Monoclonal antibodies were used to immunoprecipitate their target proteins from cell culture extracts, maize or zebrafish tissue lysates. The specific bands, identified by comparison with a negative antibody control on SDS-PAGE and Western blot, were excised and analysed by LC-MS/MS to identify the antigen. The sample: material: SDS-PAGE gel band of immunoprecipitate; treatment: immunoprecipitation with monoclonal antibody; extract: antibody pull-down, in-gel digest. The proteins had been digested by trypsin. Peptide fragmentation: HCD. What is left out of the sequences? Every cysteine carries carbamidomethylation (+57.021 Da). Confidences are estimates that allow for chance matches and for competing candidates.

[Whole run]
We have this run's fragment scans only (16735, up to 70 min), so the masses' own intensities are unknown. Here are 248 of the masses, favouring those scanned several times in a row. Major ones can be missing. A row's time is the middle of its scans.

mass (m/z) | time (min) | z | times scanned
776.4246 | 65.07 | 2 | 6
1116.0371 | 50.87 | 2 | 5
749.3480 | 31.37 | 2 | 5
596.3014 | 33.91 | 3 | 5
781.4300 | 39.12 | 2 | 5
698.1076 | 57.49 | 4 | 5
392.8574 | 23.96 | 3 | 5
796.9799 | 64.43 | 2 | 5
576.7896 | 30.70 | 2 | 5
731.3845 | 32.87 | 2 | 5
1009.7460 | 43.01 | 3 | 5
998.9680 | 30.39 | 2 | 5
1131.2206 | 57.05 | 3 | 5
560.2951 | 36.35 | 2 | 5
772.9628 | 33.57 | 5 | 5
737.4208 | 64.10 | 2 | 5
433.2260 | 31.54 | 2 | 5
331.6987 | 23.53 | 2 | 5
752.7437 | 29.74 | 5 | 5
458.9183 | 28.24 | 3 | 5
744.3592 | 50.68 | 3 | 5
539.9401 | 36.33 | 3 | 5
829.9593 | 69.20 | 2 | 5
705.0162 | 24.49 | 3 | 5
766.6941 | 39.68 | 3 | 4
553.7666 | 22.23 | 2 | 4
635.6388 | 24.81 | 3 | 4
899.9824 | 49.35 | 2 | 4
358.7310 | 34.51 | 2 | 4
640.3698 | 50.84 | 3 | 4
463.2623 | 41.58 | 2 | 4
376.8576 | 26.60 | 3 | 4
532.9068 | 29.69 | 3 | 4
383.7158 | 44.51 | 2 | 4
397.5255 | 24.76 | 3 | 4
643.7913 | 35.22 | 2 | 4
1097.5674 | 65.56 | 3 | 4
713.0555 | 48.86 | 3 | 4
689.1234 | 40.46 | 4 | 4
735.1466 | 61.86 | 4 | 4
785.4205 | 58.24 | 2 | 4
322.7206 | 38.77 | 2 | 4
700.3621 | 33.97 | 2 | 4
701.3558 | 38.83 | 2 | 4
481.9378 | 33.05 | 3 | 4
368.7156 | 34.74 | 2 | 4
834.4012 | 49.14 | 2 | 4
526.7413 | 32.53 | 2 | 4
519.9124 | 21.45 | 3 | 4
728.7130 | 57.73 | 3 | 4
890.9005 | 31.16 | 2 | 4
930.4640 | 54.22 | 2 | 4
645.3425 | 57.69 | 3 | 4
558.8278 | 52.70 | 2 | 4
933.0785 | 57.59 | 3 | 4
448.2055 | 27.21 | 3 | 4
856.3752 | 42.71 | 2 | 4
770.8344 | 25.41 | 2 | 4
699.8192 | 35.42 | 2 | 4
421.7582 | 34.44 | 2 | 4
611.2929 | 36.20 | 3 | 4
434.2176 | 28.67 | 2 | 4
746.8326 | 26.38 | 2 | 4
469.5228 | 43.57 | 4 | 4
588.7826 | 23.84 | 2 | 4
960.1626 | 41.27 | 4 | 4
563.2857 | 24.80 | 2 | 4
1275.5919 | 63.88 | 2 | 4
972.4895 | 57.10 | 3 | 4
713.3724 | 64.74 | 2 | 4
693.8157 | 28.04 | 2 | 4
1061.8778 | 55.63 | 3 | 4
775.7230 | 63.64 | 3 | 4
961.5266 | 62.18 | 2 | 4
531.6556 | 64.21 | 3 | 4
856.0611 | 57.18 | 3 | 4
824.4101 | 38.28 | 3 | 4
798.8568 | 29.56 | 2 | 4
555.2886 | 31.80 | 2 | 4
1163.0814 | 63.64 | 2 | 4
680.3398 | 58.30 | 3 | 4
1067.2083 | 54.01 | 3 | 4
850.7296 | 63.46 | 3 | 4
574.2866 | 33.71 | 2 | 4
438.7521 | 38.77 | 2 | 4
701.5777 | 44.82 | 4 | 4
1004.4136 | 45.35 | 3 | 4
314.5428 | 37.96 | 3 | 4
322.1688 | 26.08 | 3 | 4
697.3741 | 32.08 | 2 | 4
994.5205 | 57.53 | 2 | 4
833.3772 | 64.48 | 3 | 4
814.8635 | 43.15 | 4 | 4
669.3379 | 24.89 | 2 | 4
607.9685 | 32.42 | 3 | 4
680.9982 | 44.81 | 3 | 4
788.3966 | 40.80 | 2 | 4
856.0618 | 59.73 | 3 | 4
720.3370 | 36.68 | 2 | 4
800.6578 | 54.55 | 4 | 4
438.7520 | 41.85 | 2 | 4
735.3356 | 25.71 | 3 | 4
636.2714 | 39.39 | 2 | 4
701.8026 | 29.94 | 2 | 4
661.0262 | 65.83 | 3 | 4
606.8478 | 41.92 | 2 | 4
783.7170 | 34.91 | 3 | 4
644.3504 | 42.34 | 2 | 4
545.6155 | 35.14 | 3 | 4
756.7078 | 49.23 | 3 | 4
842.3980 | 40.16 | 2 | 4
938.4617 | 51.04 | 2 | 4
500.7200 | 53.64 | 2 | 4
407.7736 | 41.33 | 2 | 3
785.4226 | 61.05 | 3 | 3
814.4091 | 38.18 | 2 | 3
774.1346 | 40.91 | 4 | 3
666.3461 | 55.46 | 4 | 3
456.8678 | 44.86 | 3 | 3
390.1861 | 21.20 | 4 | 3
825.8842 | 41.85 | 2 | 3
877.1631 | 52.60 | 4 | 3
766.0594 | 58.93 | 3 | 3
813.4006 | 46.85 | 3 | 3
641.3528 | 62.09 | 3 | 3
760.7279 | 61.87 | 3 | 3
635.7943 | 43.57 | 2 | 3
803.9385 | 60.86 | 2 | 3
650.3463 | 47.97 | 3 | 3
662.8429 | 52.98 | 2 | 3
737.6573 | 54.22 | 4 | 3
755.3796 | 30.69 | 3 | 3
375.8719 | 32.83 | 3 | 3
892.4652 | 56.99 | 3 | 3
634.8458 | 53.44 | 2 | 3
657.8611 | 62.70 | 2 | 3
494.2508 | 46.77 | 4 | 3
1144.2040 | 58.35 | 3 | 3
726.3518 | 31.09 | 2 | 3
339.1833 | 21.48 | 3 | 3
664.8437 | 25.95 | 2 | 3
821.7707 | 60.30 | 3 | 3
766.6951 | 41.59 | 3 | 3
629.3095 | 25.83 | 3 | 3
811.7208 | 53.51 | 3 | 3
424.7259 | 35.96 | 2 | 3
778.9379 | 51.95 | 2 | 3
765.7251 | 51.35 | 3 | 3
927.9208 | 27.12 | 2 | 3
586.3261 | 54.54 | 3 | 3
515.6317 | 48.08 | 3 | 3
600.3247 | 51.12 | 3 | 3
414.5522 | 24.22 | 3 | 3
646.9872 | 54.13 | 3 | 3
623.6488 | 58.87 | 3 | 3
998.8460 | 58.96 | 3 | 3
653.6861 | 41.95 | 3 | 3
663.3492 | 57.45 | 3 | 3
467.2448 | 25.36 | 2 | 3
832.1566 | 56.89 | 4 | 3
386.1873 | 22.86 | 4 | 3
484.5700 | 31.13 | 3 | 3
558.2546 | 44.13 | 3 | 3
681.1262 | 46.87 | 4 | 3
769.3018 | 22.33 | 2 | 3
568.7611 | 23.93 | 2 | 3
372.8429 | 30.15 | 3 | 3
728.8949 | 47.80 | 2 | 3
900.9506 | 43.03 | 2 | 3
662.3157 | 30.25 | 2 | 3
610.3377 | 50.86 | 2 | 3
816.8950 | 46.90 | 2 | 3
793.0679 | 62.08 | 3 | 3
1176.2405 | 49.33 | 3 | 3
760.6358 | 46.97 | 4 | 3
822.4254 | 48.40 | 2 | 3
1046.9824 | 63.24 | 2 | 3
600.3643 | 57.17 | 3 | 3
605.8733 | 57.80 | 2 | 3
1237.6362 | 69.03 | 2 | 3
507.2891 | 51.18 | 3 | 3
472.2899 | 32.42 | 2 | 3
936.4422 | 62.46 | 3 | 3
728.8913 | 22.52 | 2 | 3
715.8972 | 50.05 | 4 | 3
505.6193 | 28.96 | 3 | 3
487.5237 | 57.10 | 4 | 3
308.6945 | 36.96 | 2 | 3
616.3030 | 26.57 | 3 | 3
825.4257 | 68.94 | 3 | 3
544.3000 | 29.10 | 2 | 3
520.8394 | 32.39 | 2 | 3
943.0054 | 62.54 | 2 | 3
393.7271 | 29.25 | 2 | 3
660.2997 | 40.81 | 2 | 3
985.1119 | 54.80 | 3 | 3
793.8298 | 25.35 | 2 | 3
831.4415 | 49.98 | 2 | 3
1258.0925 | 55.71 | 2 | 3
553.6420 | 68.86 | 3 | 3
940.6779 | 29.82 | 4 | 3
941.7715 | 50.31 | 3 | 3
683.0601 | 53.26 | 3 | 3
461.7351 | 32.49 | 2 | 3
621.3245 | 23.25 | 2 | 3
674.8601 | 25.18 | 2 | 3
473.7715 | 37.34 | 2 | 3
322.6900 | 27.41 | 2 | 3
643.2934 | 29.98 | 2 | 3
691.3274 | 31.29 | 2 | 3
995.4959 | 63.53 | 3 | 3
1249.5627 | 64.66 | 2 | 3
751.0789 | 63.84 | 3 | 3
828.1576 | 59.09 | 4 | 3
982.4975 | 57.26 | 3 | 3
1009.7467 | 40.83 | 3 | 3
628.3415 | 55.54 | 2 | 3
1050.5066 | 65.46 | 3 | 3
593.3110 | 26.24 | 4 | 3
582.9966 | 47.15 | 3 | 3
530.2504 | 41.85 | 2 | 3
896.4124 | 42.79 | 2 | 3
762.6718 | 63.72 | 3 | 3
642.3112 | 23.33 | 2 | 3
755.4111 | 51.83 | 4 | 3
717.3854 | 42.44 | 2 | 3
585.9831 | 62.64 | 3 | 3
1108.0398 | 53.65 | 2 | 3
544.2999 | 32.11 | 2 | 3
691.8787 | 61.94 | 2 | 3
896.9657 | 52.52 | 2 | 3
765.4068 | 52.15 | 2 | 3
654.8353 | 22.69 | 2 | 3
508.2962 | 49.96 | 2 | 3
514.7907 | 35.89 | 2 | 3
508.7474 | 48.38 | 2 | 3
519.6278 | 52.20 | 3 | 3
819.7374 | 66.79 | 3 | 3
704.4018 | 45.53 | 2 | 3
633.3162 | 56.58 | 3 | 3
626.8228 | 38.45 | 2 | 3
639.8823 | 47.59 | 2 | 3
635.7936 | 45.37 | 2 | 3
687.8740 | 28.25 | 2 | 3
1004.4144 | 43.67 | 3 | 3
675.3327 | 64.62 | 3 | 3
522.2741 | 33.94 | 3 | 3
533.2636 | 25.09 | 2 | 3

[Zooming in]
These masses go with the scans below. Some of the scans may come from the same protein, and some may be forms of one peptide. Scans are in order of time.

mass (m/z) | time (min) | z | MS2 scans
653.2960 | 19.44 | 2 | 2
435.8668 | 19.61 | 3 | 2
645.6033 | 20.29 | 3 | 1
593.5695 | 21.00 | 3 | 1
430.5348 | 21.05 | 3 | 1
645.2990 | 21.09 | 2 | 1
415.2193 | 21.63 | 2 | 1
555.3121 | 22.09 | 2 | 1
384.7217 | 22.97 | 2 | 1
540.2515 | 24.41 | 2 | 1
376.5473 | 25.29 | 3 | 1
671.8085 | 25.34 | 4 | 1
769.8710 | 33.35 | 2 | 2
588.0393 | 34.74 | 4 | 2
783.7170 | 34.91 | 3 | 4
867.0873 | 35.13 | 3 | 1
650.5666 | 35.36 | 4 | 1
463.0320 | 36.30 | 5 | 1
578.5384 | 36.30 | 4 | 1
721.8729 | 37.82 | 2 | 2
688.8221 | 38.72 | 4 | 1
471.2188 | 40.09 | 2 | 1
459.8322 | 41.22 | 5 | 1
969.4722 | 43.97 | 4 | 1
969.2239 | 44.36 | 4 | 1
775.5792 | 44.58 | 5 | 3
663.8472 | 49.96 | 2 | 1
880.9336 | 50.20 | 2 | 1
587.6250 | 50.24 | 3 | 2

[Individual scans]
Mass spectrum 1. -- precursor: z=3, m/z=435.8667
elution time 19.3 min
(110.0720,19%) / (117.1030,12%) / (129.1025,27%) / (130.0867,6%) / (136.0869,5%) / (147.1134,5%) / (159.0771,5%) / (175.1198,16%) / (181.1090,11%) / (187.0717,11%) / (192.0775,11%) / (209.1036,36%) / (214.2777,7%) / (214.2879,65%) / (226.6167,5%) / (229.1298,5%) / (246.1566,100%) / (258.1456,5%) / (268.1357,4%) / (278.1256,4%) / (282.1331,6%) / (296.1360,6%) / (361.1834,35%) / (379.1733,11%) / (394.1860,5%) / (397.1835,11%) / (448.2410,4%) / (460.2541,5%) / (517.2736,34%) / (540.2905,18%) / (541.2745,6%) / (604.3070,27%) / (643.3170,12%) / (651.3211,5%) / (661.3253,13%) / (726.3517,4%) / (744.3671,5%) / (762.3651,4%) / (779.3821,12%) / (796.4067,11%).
Proposed sequence: AHSTM(ox)TGSGVDAR 99%
Protein: Autophagy-related protein 9A (ATG9A, Q7Z3C6, Homo sapiens)
Ions assigned:
110.0720 immonium H
159.0771 int(TG)
175.1198 y1
181.1090 a2
187.0717 int(DA)
209.1036 b2
229.1298 y2-NH3
246.1566 y2
278.1256 b3-H2O
296.1360 b3
361.1834 y3
379.1733 b4-H2O
397.1835 b4
460.2541 y4
517.2736 y5
604.3070 y6
643.3170 y7-H2O
661.3253 y7
744.3671 y8-H2O

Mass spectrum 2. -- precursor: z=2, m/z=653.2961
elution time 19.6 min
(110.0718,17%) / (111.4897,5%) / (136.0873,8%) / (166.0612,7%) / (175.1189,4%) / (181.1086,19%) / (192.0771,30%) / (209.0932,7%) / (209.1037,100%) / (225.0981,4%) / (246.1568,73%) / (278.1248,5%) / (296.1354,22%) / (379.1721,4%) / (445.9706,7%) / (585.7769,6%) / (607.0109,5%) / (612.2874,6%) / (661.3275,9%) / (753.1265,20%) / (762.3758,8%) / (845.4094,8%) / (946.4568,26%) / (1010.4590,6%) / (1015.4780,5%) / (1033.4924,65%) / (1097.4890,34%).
The same neutral mass as scan 1, in a different charge state and at about the same time. Recurring here: scan 1's b2, b3, y1, y2 and y7.
Proposed sequence: AHSTM(ox)TGSGVDAR 99%
Protein: Autophagy-related protein 9A (ATG9A, Q7Z3C6, Homo sapiens)
Ions assigned:
110.0718 immonium H
175.1189 y1
181.1086 a2
209.1037 b2
225.0981 int(HS)
246.1568 y2
278.1248 b3-H2O
296.1354 b3
379.1721 b4-H2O
661.3275 y7
762.3758 y8
845.4094 y9-CH4SO
946.4568 y10-CH4SO
1010.4590 y10
1033.4924 y11-CH4SO
1097.4890 y11

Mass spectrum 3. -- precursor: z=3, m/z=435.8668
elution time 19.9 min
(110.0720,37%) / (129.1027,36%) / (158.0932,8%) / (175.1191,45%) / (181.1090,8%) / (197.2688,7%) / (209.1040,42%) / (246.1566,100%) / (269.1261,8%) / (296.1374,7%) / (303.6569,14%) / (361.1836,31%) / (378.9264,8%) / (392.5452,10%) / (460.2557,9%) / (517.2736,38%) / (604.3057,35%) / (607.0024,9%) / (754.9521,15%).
The same precursor as scan 1. Recurring here: that scan's b2, b3, y1, y2, y3, y4, y5 and y6.
Proposed sequence: AHSTM(ox)TGSGVDAR 99%
Protein: Autophagy-related protein 9A (ATG9A, Q7Z3C6, Homo sapiens)
Ions assigned:
110.0720 immonium H
158.0932 y1-NH3
175.1191 y1
181.1090 a2
209.1040 b2
246.1566 y2
296.1374 b3
361.1836 y3
460.2557 y4
517.2736 y5
604.3057 y6

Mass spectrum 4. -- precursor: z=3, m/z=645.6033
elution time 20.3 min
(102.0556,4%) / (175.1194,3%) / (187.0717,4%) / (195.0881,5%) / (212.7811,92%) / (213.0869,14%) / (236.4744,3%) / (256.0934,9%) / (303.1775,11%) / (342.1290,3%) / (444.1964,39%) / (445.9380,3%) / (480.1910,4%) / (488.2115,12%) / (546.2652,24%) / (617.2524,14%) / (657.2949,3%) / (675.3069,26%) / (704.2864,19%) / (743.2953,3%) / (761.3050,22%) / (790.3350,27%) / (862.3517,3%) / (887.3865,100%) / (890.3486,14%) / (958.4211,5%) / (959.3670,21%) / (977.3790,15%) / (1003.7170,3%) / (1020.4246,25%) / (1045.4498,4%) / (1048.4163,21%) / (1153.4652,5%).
Proposed sequence: RESDESGESAPDEGGEGAR 99%
Protein: Autophagy-related protein 9A (ATG9A, Q7Z3C6, Homo sapiens)
Ions assigned:
102.0556 immonium E
175.1194 y1
187.0717 int(GE)
213.0869 int(PD)
303.1775 y3
342.1290 int(PDE)
444.1964 y9(2+)
480.1910 b9-H2O(2+)
488.2115 b4
546.2652 y6
617.2524 b5
657.2949 y7-H2O
675.3069 y7
704.2864 b6
743.2953 b7-H2O
761.3050 b7
790.3350 y8
862.3517 a8
887.3865 y9
890.3486 b8
958.4211 y10
959.3670 b9-H2O
977.3790 b9
1020.4246 a10
1045.4498 y11
1048.4163 b10

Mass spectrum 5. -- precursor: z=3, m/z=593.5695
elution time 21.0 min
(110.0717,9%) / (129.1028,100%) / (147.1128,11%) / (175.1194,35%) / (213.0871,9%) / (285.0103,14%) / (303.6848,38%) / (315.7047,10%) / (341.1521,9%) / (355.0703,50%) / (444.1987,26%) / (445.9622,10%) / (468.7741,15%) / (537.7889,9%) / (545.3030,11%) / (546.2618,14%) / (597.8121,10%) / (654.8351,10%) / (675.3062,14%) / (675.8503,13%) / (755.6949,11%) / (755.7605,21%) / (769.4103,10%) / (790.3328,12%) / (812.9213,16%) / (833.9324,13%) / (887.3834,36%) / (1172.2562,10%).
Compared with scan 4, this peptide measures about 156.10 Da lighter. The peaks in common include that scan's y1, y6, y7, y8, y9 and y9(2+).
Proposed sequence: ESDESGESAPDEGGEGAR 90%
Protein: Autophagy-related protein 9A (ATG9A, Q7Z3C6, Homo sapiens)
Ions assigned:
175.1194 y1
444.1987 y9(2+)
546.2618 y6
675.3062 y7
790.3328 y8
887.3834 y9

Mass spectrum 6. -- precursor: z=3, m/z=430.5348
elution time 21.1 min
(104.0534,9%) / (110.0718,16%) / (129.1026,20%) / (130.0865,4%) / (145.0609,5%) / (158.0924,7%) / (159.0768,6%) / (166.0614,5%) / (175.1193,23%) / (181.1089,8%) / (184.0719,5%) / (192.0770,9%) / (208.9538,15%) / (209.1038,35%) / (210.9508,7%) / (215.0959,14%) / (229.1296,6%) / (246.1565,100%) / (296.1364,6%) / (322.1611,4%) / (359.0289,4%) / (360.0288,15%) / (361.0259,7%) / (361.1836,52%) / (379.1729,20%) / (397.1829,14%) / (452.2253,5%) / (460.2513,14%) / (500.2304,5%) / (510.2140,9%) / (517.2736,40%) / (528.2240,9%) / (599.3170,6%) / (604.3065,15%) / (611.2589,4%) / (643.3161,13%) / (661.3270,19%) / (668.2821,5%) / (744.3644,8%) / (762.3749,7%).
Relative to scan 2, this peptide measures about 16.00 Da lighter. The peaks in common include scan 2's b2, b3, y1, y2, y7 and y8.
Proposed sequence: AHSTMTGSGVDAR 99%
Protein: Autophagy-related protein 9A (ATG9A, Q7Z3C6, Homo sapiens)
Ions assigned:
104.0534 immonium M
110.0718 immonium H
145.0609 int(GS)
158.0924 y1-NH3
159.0768 int(TG)
175.1193 y1
181.1089 a2
209.1038 b2
229.1296 y2-NH3
246.1565 y2
296.1364 b3
322.1611 y7-H2O(2+)
361.1836 y3
379.1729 b4-H2O
397.1829 b4
460.2513 y4
500.2304 a5
510.2140 b5-H2O
517.2736 y5
528.2240 b5
604.3065 y6
611.2589 b6-H2O
643.3161 y7-H2O
661.3270 y7
668.2821 b7-H2O
744.3644 y8-H2O
762.3749 y8

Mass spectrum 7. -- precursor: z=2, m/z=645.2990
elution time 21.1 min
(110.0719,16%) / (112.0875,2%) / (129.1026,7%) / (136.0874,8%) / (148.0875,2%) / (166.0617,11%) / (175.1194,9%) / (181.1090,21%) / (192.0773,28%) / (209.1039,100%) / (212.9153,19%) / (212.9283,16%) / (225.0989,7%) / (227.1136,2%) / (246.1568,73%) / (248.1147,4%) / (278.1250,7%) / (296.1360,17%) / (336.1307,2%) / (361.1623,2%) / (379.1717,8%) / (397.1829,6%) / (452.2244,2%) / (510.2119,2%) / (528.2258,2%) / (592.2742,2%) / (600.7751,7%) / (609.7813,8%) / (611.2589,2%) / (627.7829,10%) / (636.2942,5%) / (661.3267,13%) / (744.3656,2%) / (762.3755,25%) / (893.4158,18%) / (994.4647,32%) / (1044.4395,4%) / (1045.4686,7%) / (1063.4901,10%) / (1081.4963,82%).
Same neutral mass as scan 6, in a different charge state and at about the same time. The peaks in common include that scan's b2, b3, b4, b5, y1, y2, y7 and y8.
Proposed sequence: AHSTMTGSGVDAR 99%
Protein: Autophagy-related protein 9A (ATG9A, Q7Z3C6, Homo sapiens)
Ions assigned:
110.0719 immonium H
112.0875 immonium R-NH3
175.1194 y1
181.1090 a2
209.1039 b2
225.0989 int(HS)
246.1568 y2
278.1250 b3-H2O
296.1360 b3
379.1717 b4-H2O
397.1829 b4
510.2119 b5-H2O
528.2258 b5
600.7751 y12-H2O(2+)
609.7813 y12(2+)
611.2589 b6-H2O
636.2942 precursor-H2O(2+)
661.3267 y7
744.3656 y8-H2O
762.3755 y8
893.4158 y9
994.4647 y10
1044.4395 b11
1063.4901 y11-H2O
1081.4963 y11

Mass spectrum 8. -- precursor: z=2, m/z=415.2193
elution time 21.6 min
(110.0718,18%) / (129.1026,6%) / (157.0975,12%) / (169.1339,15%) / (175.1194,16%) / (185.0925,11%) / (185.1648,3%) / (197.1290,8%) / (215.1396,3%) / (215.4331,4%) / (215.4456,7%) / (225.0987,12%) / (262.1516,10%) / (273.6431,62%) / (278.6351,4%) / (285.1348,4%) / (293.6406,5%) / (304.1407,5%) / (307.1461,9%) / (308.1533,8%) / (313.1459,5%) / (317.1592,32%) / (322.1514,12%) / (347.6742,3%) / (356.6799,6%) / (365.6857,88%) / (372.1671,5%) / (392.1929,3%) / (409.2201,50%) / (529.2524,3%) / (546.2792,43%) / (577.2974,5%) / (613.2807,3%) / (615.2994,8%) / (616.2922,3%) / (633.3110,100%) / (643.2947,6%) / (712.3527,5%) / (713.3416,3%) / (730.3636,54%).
Proposed sequence: VPSHFSR 99%
Protein: Autophagy-related protein 9A (ATG9A, Q7Z3C6, Homo sapiens)
Ions assigned:
110.0718 immonium H
157.0975 int(PS-CO)
169.1339 a2
175.1194 y1
185.0925 int(PS)
197.1290 b2
225.0987 int(SH)
262.1516 y2
273.6431 y4(2+)
285.1348 int(HF)
304.1407 int(PSH-H2O)
308.1533 y5-H2O(2+)
317.1592 y5(2+)
322.1514 int(PSH)
356.6799 y6-H2O(2+)
365.6857 y6(2+)
372.1671 int(SHF)
392.1929 y3-NH3
409.2201 y3
529.2524 y4-NH3
546.2792 y4
615.2994 y5-H2O
633.3110 y5
712.3527 y6-H2O
713.3416 y6-NH3
730.3636 y6

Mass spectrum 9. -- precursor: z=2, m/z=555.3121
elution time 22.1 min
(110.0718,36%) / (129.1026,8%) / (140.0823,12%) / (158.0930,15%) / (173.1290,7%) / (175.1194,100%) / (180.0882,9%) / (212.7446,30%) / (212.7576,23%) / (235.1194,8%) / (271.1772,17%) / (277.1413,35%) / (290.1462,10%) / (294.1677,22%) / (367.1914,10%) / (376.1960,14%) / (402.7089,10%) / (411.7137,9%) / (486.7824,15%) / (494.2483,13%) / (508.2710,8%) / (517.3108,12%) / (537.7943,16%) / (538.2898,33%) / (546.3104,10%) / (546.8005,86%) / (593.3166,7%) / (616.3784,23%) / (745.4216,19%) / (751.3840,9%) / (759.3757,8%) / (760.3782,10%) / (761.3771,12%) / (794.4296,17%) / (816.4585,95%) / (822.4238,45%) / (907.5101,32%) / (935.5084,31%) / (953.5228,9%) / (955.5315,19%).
Proposed sequence: HRAEVASALR 99%
Protein: Autophagy-related protein 9A (ATG9A, Q7Z3C6, Homo sapiens)
Ions assigned:
110.0718 immonium H
158.0930 y1-NH3
175.1194 y1
271.1772 y2-NH3
277.1413 b2-NH3
294.1677 b2
367.1914 b7-H2O(2+)
376.1960 b7(2+)
402.7089 b8-H2O(2+)
411.7137 b8(2+)
486.7824 y9(2+)
494.2483 b4
517.3108 y5
546.3104 precursor-H2O(2+)
546.8005 precursor-NH3(2+)
593.3166 b5
616.3784 y6
745.4216 y7
751.3840 b7
794.4296 a8
816.4585 y8
822.4238 b8
907.5101 a9
935.5084 b9
955.5315 y9-NH3

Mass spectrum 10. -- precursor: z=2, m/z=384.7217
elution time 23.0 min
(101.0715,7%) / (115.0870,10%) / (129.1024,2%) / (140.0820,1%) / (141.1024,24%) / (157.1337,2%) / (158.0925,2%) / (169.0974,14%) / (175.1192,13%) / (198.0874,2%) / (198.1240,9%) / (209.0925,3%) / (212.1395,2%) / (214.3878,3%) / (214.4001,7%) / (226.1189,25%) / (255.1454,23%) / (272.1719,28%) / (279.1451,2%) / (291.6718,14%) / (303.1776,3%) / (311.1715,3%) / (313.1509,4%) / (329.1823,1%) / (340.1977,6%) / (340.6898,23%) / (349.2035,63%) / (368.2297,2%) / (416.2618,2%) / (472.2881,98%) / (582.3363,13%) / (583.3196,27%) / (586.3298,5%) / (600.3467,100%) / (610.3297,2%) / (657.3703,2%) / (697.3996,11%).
Proposed sequence: APQSIPR 98%
Protein: Autophagy-related protein 9A (ATG9A, Q7Z3C6, Homo sapiens)
Ions assigned:
101.0715 immonium Q
141.1024 a2
158.0925 y1-NH3
169.0974 b2
175.1192 y1
198.1240 int(PQ-CO)
226.1189 int(PQ)
255.1454 y2-NH3
272.1719 y2
279.1451 b3-H2O
291.6718 y5-H2O(2+)
311.1715 int(QSI-H2O)
313.1509 int(PQS)
329.1823 int(QSI)
340.1977 y6-H2O(2+)
340.6898 y6-NH3(2+)
349.2035 y6(2+)
368.2297 y3-NH3
472.2881 y4
582.3363 y5-H2O
583.3196 y5-NH3
600.3467 y5
697.3996 y6

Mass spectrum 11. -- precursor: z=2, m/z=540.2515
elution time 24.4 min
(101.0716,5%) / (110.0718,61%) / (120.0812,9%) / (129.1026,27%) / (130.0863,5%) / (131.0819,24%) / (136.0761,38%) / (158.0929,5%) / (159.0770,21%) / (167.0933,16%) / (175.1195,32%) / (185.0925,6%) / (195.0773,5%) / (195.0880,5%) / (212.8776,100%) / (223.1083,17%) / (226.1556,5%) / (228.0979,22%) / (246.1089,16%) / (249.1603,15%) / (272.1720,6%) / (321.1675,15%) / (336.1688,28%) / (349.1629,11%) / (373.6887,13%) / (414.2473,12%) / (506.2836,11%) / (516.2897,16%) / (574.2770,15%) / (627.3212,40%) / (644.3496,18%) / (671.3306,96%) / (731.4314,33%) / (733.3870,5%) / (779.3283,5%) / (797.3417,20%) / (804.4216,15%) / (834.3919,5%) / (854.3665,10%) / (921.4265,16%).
Proposed sequence: SASYPCAAPR 99%
Protein: Autophagy-related protein 9A (ATG9A, Q7Z3C6, Homo sapiens)
Ions assigned:
131.0819 a2
136.0761 immonium Y
158.0929 y1-NH3
159.0770 b2
175.1195 y1
228.0979 b3-H2O
246.1089 b3
272.1720 y2
336.1688 y6(2+)
414.2473 y4
574.2770 y5
671.3306 y6
834.3919 y7
921.4265 y8

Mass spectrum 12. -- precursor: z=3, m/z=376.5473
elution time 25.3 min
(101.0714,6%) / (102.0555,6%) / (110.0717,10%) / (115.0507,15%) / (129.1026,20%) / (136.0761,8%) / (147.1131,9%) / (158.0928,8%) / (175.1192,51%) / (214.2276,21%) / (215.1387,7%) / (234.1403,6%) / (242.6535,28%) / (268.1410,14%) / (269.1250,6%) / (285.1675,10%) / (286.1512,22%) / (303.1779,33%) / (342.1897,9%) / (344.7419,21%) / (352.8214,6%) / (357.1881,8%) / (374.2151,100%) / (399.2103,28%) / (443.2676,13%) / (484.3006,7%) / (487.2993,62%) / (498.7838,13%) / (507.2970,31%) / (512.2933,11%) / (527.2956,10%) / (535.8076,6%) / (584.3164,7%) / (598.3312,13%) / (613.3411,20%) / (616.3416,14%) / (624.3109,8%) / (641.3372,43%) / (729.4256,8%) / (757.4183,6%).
Proposed sequence: GGQRLELAQR 99%
Protein: Autophagy-related protein 9A (ATG9A, Q7Z3C6, Homo sapiens)
Ions assigned:
101.0714 immonium Q
102.0555 immonium E
115.0507 b2
158.0928 y1-NH3
175.1192 y1
285.1675 y2-H2O
286.1512 y2-NH3
303.1779 y2
342.1897 int(GQR)
357.1881 y3-NH3
374.2151 y3
399.2103 b4
443.2676 y7(2+)
484.3006 a5
487.2993 y4
498.7838 y8-NH3(2+)
507.2970 y8(2+)
512.2933 b5
527.2956 y9-NH3(2+)
535.8076 y9(2+)
598.3312 y5-H2O
613.3411 a6
616.3416 y5
624.3109 b6-NH3
641.3372 b6
729.4256 y6

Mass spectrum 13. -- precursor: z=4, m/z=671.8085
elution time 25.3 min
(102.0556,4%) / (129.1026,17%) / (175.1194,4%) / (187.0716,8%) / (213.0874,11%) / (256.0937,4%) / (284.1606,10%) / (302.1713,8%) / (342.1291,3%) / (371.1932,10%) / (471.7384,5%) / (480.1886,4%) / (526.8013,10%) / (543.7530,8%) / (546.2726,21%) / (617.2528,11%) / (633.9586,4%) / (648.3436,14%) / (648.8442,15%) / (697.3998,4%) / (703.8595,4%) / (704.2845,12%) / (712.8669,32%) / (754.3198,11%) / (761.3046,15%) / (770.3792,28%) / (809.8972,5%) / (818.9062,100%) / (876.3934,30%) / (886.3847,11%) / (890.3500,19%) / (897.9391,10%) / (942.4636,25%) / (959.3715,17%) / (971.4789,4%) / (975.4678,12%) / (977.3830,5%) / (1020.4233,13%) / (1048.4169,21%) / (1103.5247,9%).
Compared with scan 4, the neutral mass is about 749.42 Da heavier. The peaks in common include scan 4's b5, b6, b7, b8, b9, b10 and y1. Shifted by that mass, divided by the ion's charge: that scan's y9(2+) to 818.9062 (y16(2+) here).
Proposed sequence: RESDESGESAPDEGGEGARAPQSIPR 90%
Protein: Autophagy-related protein 9A (ATG9A, Q7Z3C6, Homo sapiens)
Ions assigned:
102.0556 immonium E
175.1194 y1
187.0716 int(GE)
213.0874 int(PD)
342.1291 int(PDE)
480.1886 b9-H2O(2+)
526.8013 y10(2+)
546.2726 y16(3+)
617.2528 b5
648.3436 y13(2+)
648.8442 y13(2+)+i
697.3998 y6
703.8595 y14-H2O(2+)
704.2845 b6
712.8669 y14(2+)
761.3046 b7
770.3792 y15(2+)
809.8972 y16-H2O(2+)
818.9062 y16(2+)
890.3500 b8
897.9391 y18(2+)
959.3715 b9-H2O
977.3830 b9
1020.4233 a10
1048.4169 b10

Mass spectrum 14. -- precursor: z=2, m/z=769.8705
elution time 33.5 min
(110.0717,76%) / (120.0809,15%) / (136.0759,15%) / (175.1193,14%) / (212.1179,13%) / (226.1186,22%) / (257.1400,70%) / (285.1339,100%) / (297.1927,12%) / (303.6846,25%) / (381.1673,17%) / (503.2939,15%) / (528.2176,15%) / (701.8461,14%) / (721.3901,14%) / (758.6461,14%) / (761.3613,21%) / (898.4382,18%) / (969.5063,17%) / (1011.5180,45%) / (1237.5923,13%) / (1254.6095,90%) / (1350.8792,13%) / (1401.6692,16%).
Proposed sequence: HFNELEHELQSR 99%
Protein: Autophagy-related protein 9A (ATG9A, Q7Z3C6, Homo sapiens)
Ions assigned:
110.0717 immonium H
120.0809 immonium F
175.1193 y1
257.1400 a2
285.1339 b2
381.1673 b3-H2O
503.2939 y4
528.2176 b4
761.3613 precursor-NH3(2+)
898.4382 y7
1011.5180 y8
1237.5923 y10-NH3
1254.6095 y10
1401.6692 y11

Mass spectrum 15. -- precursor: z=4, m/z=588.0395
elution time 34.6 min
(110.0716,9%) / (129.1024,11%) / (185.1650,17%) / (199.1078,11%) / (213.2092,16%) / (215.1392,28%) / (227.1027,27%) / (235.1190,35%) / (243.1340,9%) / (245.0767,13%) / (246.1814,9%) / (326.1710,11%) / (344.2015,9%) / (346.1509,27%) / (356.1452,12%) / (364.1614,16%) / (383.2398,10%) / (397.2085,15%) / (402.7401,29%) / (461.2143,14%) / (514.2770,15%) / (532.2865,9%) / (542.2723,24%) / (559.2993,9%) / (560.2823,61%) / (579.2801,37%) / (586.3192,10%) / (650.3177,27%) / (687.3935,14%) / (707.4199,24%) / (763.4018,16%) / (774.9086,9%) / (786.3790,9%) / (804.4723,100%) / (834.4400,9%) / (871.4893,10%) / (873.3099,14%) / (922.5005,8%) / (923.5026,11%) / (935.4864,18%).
Proposed sequence: HPEPVPEEGSEDELPPQVHKV 90%
Protein: Autophagy-related protein 9A (ATG9A, Q7Z3C6, Homo sapiens)
Ions assigned:
110.0716 immonium H
199.1078 int(PE-CO)
215.1392 int(EL-CO)
227.1027 int(PE)
235.1190 b2
243.1340 int(EL)
245.0767 int(ED)
246.1814 y2
326.1710 int(EPV)
346.1509 b3-H2O
356.1452 int(PEE)
364.1614 b3
383.2398 y3
402.7401 y7(2+)
461.2143 b4
532.2865 a5
542.2723 b5-H2O
559.2993 int(PPQVH)
560.2823 b5
687.3935 int(PPQVHK)
707.4199 y6
786.3790 b7
804.4723 y7

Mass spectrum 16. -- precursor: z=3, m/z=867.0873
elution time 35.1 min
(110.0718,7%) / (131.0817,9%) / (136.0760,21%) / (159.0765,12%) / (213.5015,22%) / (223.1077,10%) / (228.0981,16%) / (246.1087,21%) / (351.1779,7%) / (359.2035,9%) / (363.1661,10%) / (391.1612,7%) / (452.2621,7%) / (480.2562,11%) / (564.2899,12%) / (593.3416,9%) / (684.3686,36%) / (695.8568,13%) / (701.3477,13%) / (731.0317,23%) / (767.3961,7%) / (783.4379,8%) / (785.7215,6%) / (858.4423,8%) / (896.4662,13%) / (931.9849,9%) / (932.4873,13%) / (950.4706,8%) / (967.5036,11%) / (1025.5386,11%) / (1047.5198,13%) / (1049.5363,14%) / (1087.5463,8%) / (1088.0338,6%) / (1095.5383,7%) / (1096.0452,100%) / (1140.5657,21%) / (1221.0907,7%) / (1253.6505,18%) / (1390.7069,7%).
Compared with scan 11, the neutral mass is about 1519.75 Da heavier. The peaks in common include scan 11's b2 and b3. Shifted by that mass, divided by the ion's charge: scan 11's y6(2+) to 1096.0452 (y21(2+) here).
Proposed sequence: SASYPCAAPRPGAPETTALHGGFQR 90%
Protein: Autophagy-related protein 9A (ATG9A, Q7Z3C6, Homo sapiens)
Ions assigned:
110.0718 immonium H
131.0817 a2
136.0760 immonium Y
159.0765 b2
228.0981 b3-H2O
246.1087 b3
351.1779 y6(2+)
391.1612 b4-H2O
564.2899 y5
701.3477 y6
896.4662 y17(2+)
931.9849 y18(2+)
932.4873 y18(2+)+i
967.5036 y19(2+)
1047.5198 y20(2+)
1096.0452 y21(2+)
1221.0907 y23(2+)

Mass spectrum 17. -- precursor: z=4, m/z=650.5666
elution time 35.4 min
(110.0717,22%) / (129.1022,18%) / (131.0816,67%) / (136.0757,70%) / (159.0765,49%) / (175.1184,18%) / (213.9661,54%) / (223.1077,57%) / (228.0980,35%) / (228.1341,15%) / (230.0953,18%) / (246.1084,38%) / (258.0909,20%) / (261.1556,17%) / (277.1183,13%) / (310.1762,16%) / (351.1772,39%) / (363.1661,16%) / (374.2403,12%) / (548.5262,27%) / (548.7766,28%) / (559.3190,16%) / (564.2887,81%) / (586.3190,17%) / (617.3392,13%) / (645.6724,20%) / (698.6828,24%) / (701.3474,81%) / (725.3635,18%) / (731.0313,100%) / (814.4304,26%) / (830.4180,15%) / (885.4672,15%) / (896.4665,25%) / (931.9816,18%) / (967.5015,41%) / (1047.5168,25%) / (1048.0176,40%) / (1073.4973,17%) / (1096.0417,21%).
The same neutral mass as scan 16, at another charge and at about the same time. Recurring here: scan 16's y5, y6, y6(2+), y17(2+), y18(2+), y19(2+), y20(2+) and y21(2+).
Proposed sequence: SASYPCAAPRPGAPETTALHGGFQR 99%
Protein: Autophagy-related protein 9A (ATG9A, Q7Z3C6, Homo sapiens)
Ions assigned:
110.0717 immonium H
131.0816 a2
136.0757 immonium Y
159.0765 b2
175.1184 y1
228.0980 b3-H2O
230.0953 int(PC-CO)
246.1084 b3
258.0909 int(PC)
351.1772 y6(2+)
564.2887 y5
698.6828 y20(3+)
701.3474 y6
731.0313 y21(3+)
814.4304 y7
885.4672 y8
896.4665 y17(2+)
931.9816 y18(2+)
967.5015 y19(2+)
1047.5168 y20(2+)
1048.0176 y20(2+)+i
1096.0417 y21(2+)

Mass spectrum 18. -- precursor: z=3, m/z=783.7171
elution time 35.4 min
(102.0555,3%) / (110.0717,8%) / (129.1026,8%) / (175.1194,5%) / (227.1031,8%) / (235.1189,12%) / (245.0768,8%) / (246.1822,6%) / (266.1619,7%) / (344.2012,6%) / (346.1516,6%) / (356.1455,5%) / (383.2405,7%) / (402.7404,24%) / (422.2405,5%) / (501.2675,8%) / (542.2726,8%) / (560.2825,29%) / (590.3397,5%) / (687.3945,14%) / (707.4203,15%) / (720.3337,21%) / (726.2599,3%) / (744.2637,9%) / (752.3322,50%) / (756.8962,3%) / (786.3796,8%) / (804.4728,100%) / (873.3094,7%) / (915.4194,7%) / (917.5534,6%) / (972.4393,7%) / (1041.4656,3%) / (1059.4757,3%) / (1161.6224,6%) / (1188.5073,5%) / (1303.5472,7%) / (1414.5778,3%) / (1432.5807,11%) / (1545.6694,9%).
Same neutral mass as scan 15, at another charge. Shared peaks include scan 15's b2, b5, b7, y2, y3, y6, y7 and y7(2+).
Proposed sequence: HPEPVPEEGSEDELPPQVHKV 99%
Protein: Autophagy-related protein 9A (ATG9A, Q7Z3C6, Homo sapiens)
Ions assigned:
102.0555 immonium E
110.0717 immonium H
227.1031 int(PE)
235.1189 b2
245.0768 int(ED)
246.1822 y2
266.1619 int(HK)
346.1516 b3-H2O
356.1455 int(PEE)
383.2405 y3
402.7404 y7(2+)
422.2405 int(PPQV)
542.2726 b5-H2O
560.2825 b5
590.3397 int(PQVHK)
687.3945 int(PPQVHK)
707.4203 y6
786.3796 b7
804.4728 y7
915.4194 b8
917.5534 y8
972.4393 b9
1041.4656 b10-H2O
1059.4757 b10
1161.6224 y10
1188.5073 b11
1303.5472 b12
1414.5778 b13-H2O
1432.5807 b13
1545.6694 b14

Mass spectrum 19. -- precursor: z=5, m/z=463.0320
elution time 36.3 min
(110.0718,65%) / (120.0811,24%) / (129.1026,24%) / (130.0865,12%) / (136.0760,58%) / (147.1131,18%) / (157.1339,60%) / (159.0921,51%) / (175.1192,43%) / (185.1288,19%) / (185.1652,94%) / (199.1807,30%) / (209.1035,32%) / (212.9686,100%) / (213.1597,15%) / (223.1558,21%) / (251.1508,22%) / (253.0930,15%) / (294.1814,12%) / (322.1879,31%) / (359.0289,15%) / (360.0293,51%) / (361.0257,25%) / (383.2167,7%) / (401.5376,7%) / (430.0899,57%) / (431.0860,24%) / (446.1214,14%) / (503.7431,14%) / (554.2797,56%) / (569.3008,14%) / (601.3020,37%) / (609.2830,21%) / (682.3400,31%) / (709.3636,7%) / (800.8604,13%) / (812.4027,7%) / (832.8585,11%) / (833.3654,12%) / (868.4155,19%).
Proposed sequence: VILAHIHYM(ox)PDHWQGNAHR 90%
Protein: Autophagy-related protein 9A (ATG9A, Q7Z3C6, Homo sapiens)
Ions assigned:
110.0718 immonium H
136.0760 immonium Y
159.0921 immonium W
175.1192 y1
185.1652 a2
213.1597 b2
322.1879 int(LAH)
383.2167 y3
554.2797 y5
609.2830 y10(2+)
682.3400 y6
800.8604 y13-CH4SO(2+)
832.8585 y13(2+)
833.3654 y13(2+)+i
868.4155 y7

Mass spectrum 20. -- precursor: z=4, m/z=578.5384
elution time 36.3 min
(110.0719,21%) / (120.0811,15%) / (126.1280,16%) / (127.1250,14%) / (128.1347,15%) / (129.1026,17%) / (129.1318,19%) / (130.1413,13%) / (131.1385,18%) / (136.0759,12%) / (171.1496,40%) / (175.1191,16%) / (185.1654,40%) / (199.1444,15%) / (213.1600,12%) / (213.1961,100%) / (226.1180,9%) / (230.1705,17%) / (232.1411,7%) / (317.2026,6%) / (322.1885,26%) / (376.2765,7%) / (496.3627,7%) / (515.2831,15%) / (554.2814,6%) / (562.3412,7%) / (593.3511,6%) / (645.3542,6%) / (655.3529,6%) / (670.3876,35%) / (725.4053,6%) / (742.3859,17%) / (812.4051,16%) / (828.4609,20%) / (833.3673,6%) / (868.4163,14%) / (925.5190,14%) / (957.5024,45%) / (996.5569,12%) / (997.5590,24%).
Same neutral mass as scan 19, in a different charge state and at about the same time. Recurring here: scan 19's b2, y1, y5 and y7.
Proposed sequence: VILAHIHYM(ox)PDHWQGNAHR 60%
Protein: Autophagy-related protein 9A (ATG9A, Q7Z3C6, Homo sapiens), if the peptide is right
Ions assigned:
110.0719 immonium H
136.0759 immonium Y
175.1191 y1
185.1654 a2
213.1600 b2
554.2814 y5
868.4163 y7

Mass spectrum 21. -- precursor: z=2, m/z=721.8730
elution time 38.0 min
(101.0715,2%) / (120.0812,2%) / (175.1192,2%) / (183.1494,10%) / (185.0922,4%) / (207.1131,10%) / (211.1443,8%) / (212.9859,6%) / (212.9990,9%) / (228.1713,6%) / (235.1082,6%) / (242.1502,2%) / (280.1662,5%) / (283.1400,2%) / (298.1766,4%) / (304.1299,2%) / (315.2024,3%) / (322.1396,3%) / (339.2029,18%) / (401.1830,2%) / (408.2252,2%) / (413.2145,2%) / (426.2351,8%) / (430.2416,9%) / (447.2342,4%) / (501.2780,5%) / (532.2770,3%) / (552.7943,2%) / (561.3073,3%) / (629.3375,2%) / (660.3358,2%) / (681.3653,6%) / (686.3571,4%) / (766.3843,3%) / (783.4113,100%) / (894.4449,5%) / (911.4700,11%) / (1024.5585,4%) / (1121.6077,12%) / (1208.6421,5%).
Proposed sequence: SFSPLQPGQAPTGR 99%
Protein: Autophagy-related protein 9A (ATG9A, Q7Z3C6, Homo sapiens)
Ions assigned:
101.0715 immonium Q
120.0812 immonium F
175.1192 y1
183.1494 int(PL-CO)
185.0922 int(SP)
207.1131 a2
211.1443 int(PL)
235.1082 b2
242.1502 int(LQ)
280.1662 int(SPL-H2O)
283.1400 int(QPG)
298.1766 int(SPL)
304.1299 b3-H2O
322.1396 b3
339.2029 int(PLQ)
401.1830 b4-H2O
413.2145 y4-NH3
426.2351 int(SPLQ)
430.2416 y4
447.2342 y9-H2O(2+)
501.2780 y5
532.2770 b5
552.7943 y11-NH3(2+)
561.3073 y11(2+)
629.3375 y6
660.3358 b6
686.3571 y7
766.3843 y8-NH3
783.4113 y8
894.4449 y9-NH3
911.4700 y9
1024.5585 y10
1121.6077 y11
1208.6421 y12

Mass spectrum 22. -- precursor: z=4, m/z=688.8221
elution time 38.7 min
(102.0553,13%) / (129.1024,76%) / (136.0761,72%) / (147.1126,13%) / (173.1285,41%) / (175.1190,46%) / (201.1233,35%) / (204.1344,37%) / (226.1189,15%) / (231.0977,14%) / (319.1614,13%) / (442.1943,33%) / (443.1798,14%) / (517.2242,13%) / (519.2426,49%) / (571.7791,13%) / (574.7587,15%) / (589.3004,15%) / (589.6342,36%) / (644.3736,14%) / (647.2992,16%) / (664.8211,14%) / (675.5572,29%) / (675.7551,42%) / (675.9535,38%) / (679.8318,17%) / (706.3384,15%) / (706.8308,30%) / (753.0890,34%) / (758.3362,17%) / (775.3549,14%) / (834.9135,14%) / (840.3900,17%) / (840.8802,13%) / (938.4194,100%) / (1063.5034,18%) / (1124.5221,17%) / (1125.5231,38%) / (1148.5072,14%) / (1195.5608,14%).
Proposed sequence: QHGHPQWLSAGQTEASVYQQAEDGK 90%
Protein: Autophagy-related protein 9A (ATG9A, Q7Z3C6, Homo sapiens)
Ions assigned:
102.0553 immonium E
129.1024 y1-H2O
136.0761 immonium Y
147.1126 y1
173.1285 int(LS-CO)
201.1233 int(LS)
204.1344 y2
226.1189 int(PQ)
231.0977 int(TE)
319.1614 y3
442.1943 b4-H2O
443.1798 b4-NH3
519.2426 y5
571.7791 b10(2+)
647.2992 y6
758.3362 y7-NH3
775.3549 y7
938.4194 y8
1124.5221 y10
1125.5231 b10-NH3
1195.5608 y11

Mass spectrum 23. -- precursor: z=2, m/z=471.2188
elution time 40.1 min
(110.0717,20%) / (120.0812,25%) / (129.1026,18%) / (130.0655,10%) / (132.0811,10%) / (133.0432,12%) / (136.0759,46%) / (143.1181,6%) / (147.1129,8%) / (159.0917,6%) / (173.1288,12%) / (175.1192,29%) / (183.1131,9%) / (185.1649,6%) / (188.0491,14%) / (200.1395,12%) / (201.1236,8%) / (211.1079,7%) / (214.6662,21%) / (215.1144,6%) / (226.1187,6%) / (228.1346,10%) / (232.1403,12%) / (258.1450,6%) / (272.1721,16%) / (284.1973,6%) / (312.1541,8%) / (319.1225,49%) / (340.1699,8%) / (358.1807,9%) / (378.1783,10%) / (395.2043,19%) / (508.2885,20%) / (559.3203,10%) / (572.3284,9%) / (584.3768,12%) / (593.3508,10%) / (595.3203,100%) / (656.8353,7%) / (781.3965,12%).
Proposed sequence: CWSLYGR 99%
Protein: Autophagy-related protein 9A (ATG9A, Q7Z3C6, Homo sapiens)
Ions assigned:
133.0432 a1
136.0759 immonium Y
159.0917 immonium W
173.1288 int(SL-CO)
175.1192 y1
183.1131 int(SL-H2O)
201.1236 int(SL)
215.1144 y2-NH3
232.1403 y2
319.1225 a2
378.1783 y3-NH3
395.2043 y3
508.2885 y4
595.3203 y5
781.3965 y6

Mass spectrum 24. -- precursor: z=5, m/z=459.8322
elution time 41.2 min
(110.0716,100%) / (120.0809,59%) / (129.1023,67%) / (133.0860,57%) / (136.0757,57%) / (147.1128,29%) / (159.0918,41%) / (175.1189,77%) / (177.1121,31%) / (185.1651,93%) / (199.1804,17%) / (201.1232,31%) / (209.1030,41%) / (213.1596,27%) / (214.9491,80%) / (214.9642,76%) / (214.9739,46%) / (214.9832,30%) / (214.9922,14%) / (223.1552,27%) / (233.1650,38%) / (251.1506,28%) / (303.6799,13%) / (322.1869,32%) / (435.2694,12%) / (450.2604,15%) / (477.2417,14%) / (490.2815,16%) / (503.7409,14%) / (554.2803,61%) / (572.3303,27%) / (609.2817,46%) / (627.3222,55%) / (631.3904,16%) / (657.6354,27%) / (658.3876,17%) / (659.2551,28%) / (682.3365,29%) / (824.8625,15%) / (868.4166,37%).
Against scan 19, the neutral mass is about 16.00 Da lighter. Recurring here: that scan's b2, y1, y5, y6, y7 and y10(2+). Shifted by that mass, divided by the ion's charge: that scan's y13(2+) to 824.8625.
Proposed sequence: VILAHIHYMPDHWQGNAHR 90%
Protein: Autophagy-related protein 9A (ATG9A, Q7Z3C6, Homo sapiens)
Ions assigned:
110.0716 immonium H
136.0757 immonium Y
159.0918 immonium W
175.1189 y1
185.1651 a2
213.1596 b2
322.1869 int(LAH)
435.2694 int(ILAH)
554.2803 y5
609.2817 y10(2+)
682.3365 y6
824.8625 y13(2+)
868.4166 y7

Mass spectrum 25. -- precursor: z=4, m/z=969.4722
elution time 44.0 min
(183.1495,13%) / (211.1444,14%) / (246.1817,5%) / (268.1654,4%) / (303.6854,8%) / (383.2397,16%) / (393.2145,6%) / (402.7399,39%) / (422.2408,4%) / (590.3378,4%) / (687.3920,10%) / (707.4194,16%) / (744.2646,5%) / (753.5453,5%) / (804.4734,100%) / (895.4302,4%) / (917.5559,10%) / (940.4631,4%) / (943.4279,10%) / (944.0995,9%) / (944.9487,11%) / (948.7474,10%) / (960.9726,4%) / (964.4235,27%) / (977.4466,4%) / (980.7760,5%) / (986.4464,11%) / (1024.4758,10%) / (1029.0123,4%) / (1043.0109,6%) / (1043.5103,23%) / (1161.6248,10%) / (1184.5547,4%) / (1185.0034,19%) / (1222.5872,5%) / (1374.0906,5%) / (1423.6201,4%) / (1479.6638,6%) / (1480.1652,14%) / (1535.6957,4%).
Proposed sequence: LPLGGWAEDGQSASRHPEPVPEEGSEDELPPQVHKV at M+1 90%
Protein: Autophagy-related protein 9A (ATG9A, Q7Z3C6, Homo sapiens)
Ions assigned:
183.1495 a2
211.1444 b2
246.1817 y2
268.1654 int(PLG)
383.2397 y3
402.7399 y7(2+)
422.2408 int(PPQV)
590.3378 int(PQVHK)
687.3920 int(PPQVHK)
707.4194 y6
804.4734 y7
895.4302 y16(2+)
917.5559 y8
943.4279 b27(3+)
944.9487 b18(2+)
986.4464 b28(3+)
1043.0109 b20(2+)
1043.5103 b20(2+)+i
1161.6248 y10
1535.6957 b29(2+)

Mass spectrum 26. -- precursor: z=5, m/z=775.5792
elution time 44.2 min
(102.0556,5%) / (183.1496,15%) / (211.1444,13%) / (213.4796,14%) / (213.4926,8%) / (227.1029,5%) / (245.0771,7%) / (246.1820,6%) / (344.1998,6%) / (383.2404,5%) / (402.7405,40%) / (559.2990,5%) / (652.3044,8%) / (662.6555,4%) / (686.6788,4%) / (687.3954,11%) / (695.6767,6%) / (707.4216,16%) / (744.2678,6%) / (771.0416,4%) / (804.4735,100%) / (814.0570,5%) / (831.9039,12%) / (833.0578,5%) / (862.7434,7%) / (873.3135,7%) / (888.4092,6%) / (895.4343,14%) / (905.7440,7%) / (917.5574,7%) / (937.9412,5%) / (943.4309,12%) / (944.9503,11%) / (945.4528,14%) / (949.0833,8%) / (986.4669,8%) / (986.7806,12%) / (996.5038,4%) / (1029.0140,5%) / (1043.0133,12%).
Compared with scan 18, this peptide measures about 1524.73 Da heavier. The peaks in common include scan 18's y2, y3, y6, y7, y7(2+) and y8.
Proposed sequence: LPLGGWAEDGQSASRHPEPVPEEGSEDELPPQVHKV 90%
Protein: Autophagy-related protein 9A (ATG9A, Q7Z3C6, Homo sapiens)
Ions assigned:
102.0556 immonium E
183.1496 a2
211.1444 b2
227.1029 int(PE)
245.0771 int(ED)
246.1820 y2
383.2404 y3
402.7405 y7(2+)
559.2990 int(PPQVH)
662.6555 b19(3+)
687.3954 int(PPQVHK)
695.6767 b20(3+)
707.4216 y6
771.0416 b22(3+)
804.4735 y7
814.0570 b23(3+)
831.9039 b16(2+)
833.0578 b24(3+)
895.4343 y16(2+)
917.5574 y8
943.4309 b27(3+)
944.9503 b18(2+)
945.4528 b18(2+)+i
1043.0133 b20(2+)

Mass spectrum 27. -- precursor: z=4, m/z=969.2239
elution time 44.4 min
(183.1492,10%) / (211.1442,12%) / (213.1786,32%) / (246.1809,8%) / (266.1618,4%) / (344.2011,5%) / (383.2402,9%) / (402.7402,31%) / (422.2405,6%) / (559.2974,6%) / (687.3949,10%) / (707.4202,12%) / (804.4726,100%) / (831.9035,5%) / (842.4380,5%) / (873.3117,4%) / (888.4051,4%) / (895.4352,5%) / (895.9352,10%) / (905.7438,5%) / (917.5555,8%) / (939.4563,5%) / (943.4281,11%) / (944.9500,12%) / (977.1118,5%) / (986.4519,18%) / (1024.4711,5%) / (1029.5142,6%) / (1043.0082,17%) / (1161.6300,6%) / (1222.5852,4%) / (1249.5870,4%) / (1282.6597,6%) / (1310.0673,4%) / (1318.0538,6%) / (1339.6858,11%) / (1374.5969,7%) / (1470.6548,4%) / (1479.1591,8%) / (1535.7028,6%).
The same neutral mass as scan 26, in a different charge state and at about the same time. Shared peaks include that scan's b27(3+), y2, y3, y6, y7, y7(2+), y8 and y16(2+).
Proposed sequence: LPLGGWAEDGQSASRHPEPVPEEGSEDELPPQVHKV 90%
Protein: Autophagy-related protein 9A (ATG9A, Q7Z3C6, Homo sapiens)
Ions assigned:
183.1492 a2
211.1442 b2
246.1809 y2
266.1618 int(HK)
383.2402 y3
402.7402 y7(2+)
422.2405 int(PPQV)
559.2974 int(PPQVH)
687.3949 int(PPQVHK)
707.4202 y6
804.4726 y7
831.9035 b16(2+)
895.4352 y16(2+)
895.9352 y16(2+)+i
917.5555 y8
939.4563 b9
943.4281 b27(3+)
944.9500 b18(2+)
986.4519 b28(3+)
1043.0082 b20(2+)
1161.6300 y10
1470.6548 b28-NH3(2+)
1479.1591 b28(2+)
1535.7028 b29(2+)

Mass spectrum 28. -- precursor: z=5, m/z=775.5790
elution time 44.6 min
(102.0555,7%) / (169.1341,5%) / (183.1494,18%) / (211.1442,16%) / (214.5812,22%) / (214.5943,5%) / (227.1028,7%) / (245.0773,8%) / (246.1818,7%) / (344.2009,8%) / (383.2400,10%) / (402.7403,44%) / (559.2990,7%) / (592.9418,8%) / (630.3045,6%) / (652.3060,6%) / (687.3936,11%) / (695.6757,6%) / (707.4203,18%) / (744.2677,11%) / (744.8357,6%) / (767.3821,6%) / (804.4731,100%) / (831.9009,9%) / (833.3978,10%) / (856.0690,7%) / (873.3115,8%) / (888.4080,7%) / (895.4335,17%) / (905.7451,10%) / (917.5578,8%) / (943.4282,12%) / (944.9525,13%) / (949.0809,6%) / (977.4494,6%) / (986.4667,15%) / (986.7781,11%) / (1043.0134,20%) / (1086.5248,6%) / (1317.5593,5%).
Same precursor as scan 26 and at about the same time. Recurring here: that scan's b27(3+), y2, y3, y6, y7, y7(2+), y8 and y16(2+).
Proposed sequence: LPLGGWAEDGQSASRHPEPVPEEGSEDELPPQVHKV 90%
Protein: Autophagy-related protein 9A (ATG9A, Q7Z3C6, Homo sapiens)
Ions assigned:
102.0555 immonium E
183.1494 a2
211.1442 b2
227.1028 int(PE)
245.0773 int(ED)
246.1818 y2
383.2400 y3
402.7403 y7(2+)
559.2990 int(PPQVH)
630.3045 b18(3+)
687.3936 int(PPQVHK)
695.6757 b20(3+)
707.4203 y6
804.4731 y7
831.9009 b16(2+)
895.4335 y16(2+)
917.5578 y8
943.4282 b27(3+)
944.9525 b18(2+)
1043.0134 b20(2+)

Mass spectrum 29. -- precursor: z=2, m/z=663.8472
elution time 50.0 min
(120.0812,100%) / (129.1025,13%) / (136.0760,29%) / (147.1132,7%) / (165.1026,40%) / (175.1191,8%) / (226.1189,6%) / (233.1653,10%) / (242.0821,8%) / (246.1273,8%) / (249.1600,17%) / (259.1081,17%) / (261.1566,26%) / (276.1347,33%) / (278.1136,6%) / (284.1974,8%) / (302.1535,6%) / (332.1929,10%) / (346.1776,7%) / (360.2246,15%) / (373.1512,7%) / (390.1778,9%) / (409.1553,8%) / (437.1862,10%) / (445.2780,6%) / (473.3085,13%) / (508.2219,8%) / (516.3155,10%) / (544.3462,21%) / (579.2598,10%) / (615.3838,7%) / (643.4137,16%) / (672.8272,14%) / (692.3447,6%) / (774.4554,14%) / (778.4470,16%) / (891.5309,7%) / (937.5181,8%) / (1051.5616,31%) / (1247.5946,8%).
Proposed sequence: FQNYMVALVNK 99%
Protein: Autophagy-related protein 9A (ATG9A, Q7Z3C6, Homo sapiens)
Ions assigned:
120.0812 immonium F
129.1025 y1-H2O
136.0760 immonium Y
147.1132 y1
259.1081 b2-NH3
261.1566 y2
276.1347 b2
278.1136 int(NY)
284.1974 int(VAL)
302.1535 int(MVA)
360.2246 y3
373.1512 b3-NH3
390.1778 b3
409.1553 int(NYM)
473.3085 y4
508.2219 int(NYMV)
544.3462 y5
643.4137 y6
774.4554 y7
937.5181 y8
1051.5616 y9

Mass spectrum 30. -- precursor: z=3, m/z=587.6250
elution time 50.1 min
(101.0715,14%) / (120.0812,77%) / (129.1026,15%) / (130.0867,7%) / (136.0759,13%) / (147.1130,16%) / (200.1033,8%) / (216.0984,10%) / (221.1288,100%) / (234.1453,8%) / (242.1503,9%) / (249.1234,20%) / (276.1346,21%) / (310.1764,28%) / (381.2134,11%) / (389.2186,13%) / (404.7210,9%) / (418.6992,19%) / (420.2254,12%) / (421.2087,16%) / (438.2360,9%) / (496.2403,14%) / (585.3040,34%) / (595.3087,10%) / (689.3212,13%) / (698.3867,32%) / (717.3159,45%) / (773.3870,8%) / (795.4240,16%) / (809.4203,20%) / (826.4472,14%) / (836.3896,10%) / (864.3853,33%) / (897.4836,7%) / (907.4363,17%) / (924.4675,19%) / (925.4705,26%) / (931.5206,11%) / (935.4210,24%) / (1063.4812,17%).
Proposed sequence: SQTRDEFAQLFQYK 99%
Protein: Autophagy-related protein 9A (ATG9A, Q7Z3C6, Homo sapiens)
Ions assigned:
101.0715 immonium Q
120.0812 immonium F
129.1026 y1-H2O
130.0867 y1-NH3
136.0759 immonium Y
147.1130 y1
200.1033 int(AQ)
216.0984 b2
242.1503 int(QL)
276.1346 int(FQ)
310.1764 y2
389.2186 int(QLF)
420.2254 y3-H2O
421.2087 y3-NH3
438.2360 y3
585.3040 y4
689.3212 a6
698.3867 y5
717.3159 b6
773.3870 y12(2+)
809.4203 y6-NH3
826.4472 y6
836.3896 a7
864.3853 b7
897.4836 y7
935.4210 b8
1063.4812 b9
Looks chimeric with: TFESLVDFSK/2 at m/z 586.79, with y2 234.1453, b2 249.1234, y3 381.2134, y4 496.2403, y5 595.3087, y7 795.4240, y8 924.4675

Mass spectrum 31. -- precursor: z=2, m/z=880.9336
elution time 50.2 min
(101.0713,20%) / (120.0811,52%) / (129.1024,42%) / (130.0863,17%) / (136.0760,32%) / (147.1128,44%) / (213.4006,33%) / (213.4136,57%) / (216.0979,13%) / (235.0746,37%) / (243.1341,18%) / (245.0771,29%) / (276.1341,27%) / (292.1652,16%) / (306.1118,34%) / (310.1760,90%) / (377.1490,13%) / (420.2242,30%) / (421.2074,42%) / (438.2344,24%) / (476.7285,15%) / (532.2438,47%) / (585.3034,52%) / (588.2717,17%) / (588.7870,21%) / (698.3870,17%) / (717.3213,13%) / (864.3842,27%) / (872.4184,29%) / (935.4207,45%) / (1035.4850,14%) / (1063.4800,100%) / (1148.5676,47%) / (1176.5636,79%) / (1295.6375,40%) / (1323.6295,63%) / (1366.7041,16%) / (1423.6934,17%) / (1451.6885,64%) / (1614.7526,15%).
The same neutral mass as scan 30, in a different charge state and at about the same time. The peaks in common include that scan's b7, b8, b9, y1, y2, y3, y4 and y5.
Proposed sequence: SQTRDEFAQLFQYK 99%
Protein: Autophagy-related protein 9A (ATG9A, Q7Z3C6, Homo sapiens)
Ions assigned:
101.0713 immonium Q
120.0811 immonium F
129.1024 y1-H2O
130.0863 y1-NH3
136.0760 immonium Y
147.1128 y1
216.0979 b2
245.0771 int(DE)
276.1341 int(FQ)
292.1652 y2-H2O
310.1760 y2
420.2242 y3-H2O
421.2074 y3-NH3
438.2344 y3
532.2438 b9(2+)
585.3034 y4
588.2717 b5
588.7870 b10(2+)
698.3870 y5
717.3213 b6
864.3842 b7
872.4184 precursor-NH3(2+)
935.4207 b8
1035.4850 a9
1063.4800 b9
1148.5676 a10
1176.5636 b10
1295.6375 a11
1323.6295 b11
1423.6934 a12
1451.6885 b12
1614.7526 b13

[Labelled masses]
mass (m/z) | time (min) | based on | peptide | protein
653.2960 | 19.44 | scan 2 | AHSTM(ox)TGSGVDAR | ATG9A
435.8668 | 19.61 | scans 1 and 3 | AHSTM(ox)TGSGVDAR | ATG9A
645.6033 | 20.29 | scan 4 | RESDESGESAPDEGGEGAR | ATG9A
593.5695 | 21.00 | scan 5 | ESDESGESAPDEGGEGAR | ATG9A
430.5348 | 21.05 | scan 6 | AHSTMTGSGVDAR | ATG9A
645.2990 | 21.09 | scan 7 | AHSTMTGSGVDAR | ATG9A
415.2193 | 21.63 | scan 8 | VPSHFSR | ATG9A
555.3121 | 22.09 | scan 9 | HRAEVASALR | ATG9A
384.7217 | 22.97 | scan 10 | APQSIPR | ATG9A
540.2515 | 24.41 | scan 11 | SASYPCAAPR | ATG9A
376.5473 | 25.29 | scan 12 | GGQRLELAQR | ATG9A
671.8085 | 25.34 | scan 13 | RESDESGESAPDEGGEGARAPQSIPR | ATG9A
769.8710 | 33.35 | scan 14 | HFNELEHELQSR | ATG9A
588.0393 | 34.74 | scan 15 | HPEPVPEEGSEDELPPQVHKV | ATG9A
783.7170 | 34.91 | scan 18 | HPEPVPEEGSEDELPPQVHKV | ATG9A
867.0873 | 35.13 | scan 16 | SASYPCAAPRPGAPETTALHGGFQR | ATG9A
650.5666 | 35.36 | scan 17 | SASYPCAAPRPGAPETTALHGGFQR | ATG9A
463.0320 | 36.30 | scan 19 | VILAHIHYM(ox)PDHWQGNAHR | ATG9A
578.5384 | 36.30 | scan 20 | VILAHIHYM(ox)PDHWQGNAHR (uncertain) | ATG9A, if the peptide is right
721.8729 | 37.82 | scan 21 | SFSPLQPGQAPTGR | ATG9A
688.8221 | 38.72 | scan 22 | QHGHPQWLSAGQTEASVYQQAEDGK | ATG9A
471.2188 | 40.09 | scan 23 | CWSLYGR | ATG9A
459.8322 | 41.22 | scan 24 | VILAHIHYMPDHWQGNAHR | ATG9A
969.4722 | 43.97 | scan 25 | LPLGGWAEDGQSASRHPEPVPEEGSEDELPPQVHKV at M+1 | ATG9A
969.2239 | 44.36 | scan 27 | LPLGGWAEDGQSASRHPEPVPEEGSEDELPPQVHKV | ATG9A
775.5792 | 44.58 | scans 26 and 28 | LPLGGWAEDGQSASRHPEPVPEEGSEDELPPQVHKV | ATG9A
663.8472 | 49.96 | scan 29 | FQNYMVALVNK | ATG9A
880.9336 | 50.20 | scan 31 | SQTRDEFAQLFQYK | ATG9A
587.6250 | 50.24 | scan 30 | SQTRDEFAQLFQYK | ATG9A

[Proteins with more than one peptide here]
- Scans 1, 2, 3, 4, 5, 6, 7, 8, 9, 10, 11, 12, 13, 14, 15, 16, 17, 18, 19, 21, 22, 23, 24, 25, 26, 27, 28, 29, 30 and 31: 19 peptides of Autophagy-related protein 9A (ATG9A, Q7Z3C6, Homo sapiens). These scans cover residues 215-225, 276-285, 331-337, 342-353, 440-472, 528-552, 644-680, 733-783 and 797-839 of its 839 residues. Scan 20 may belong here too.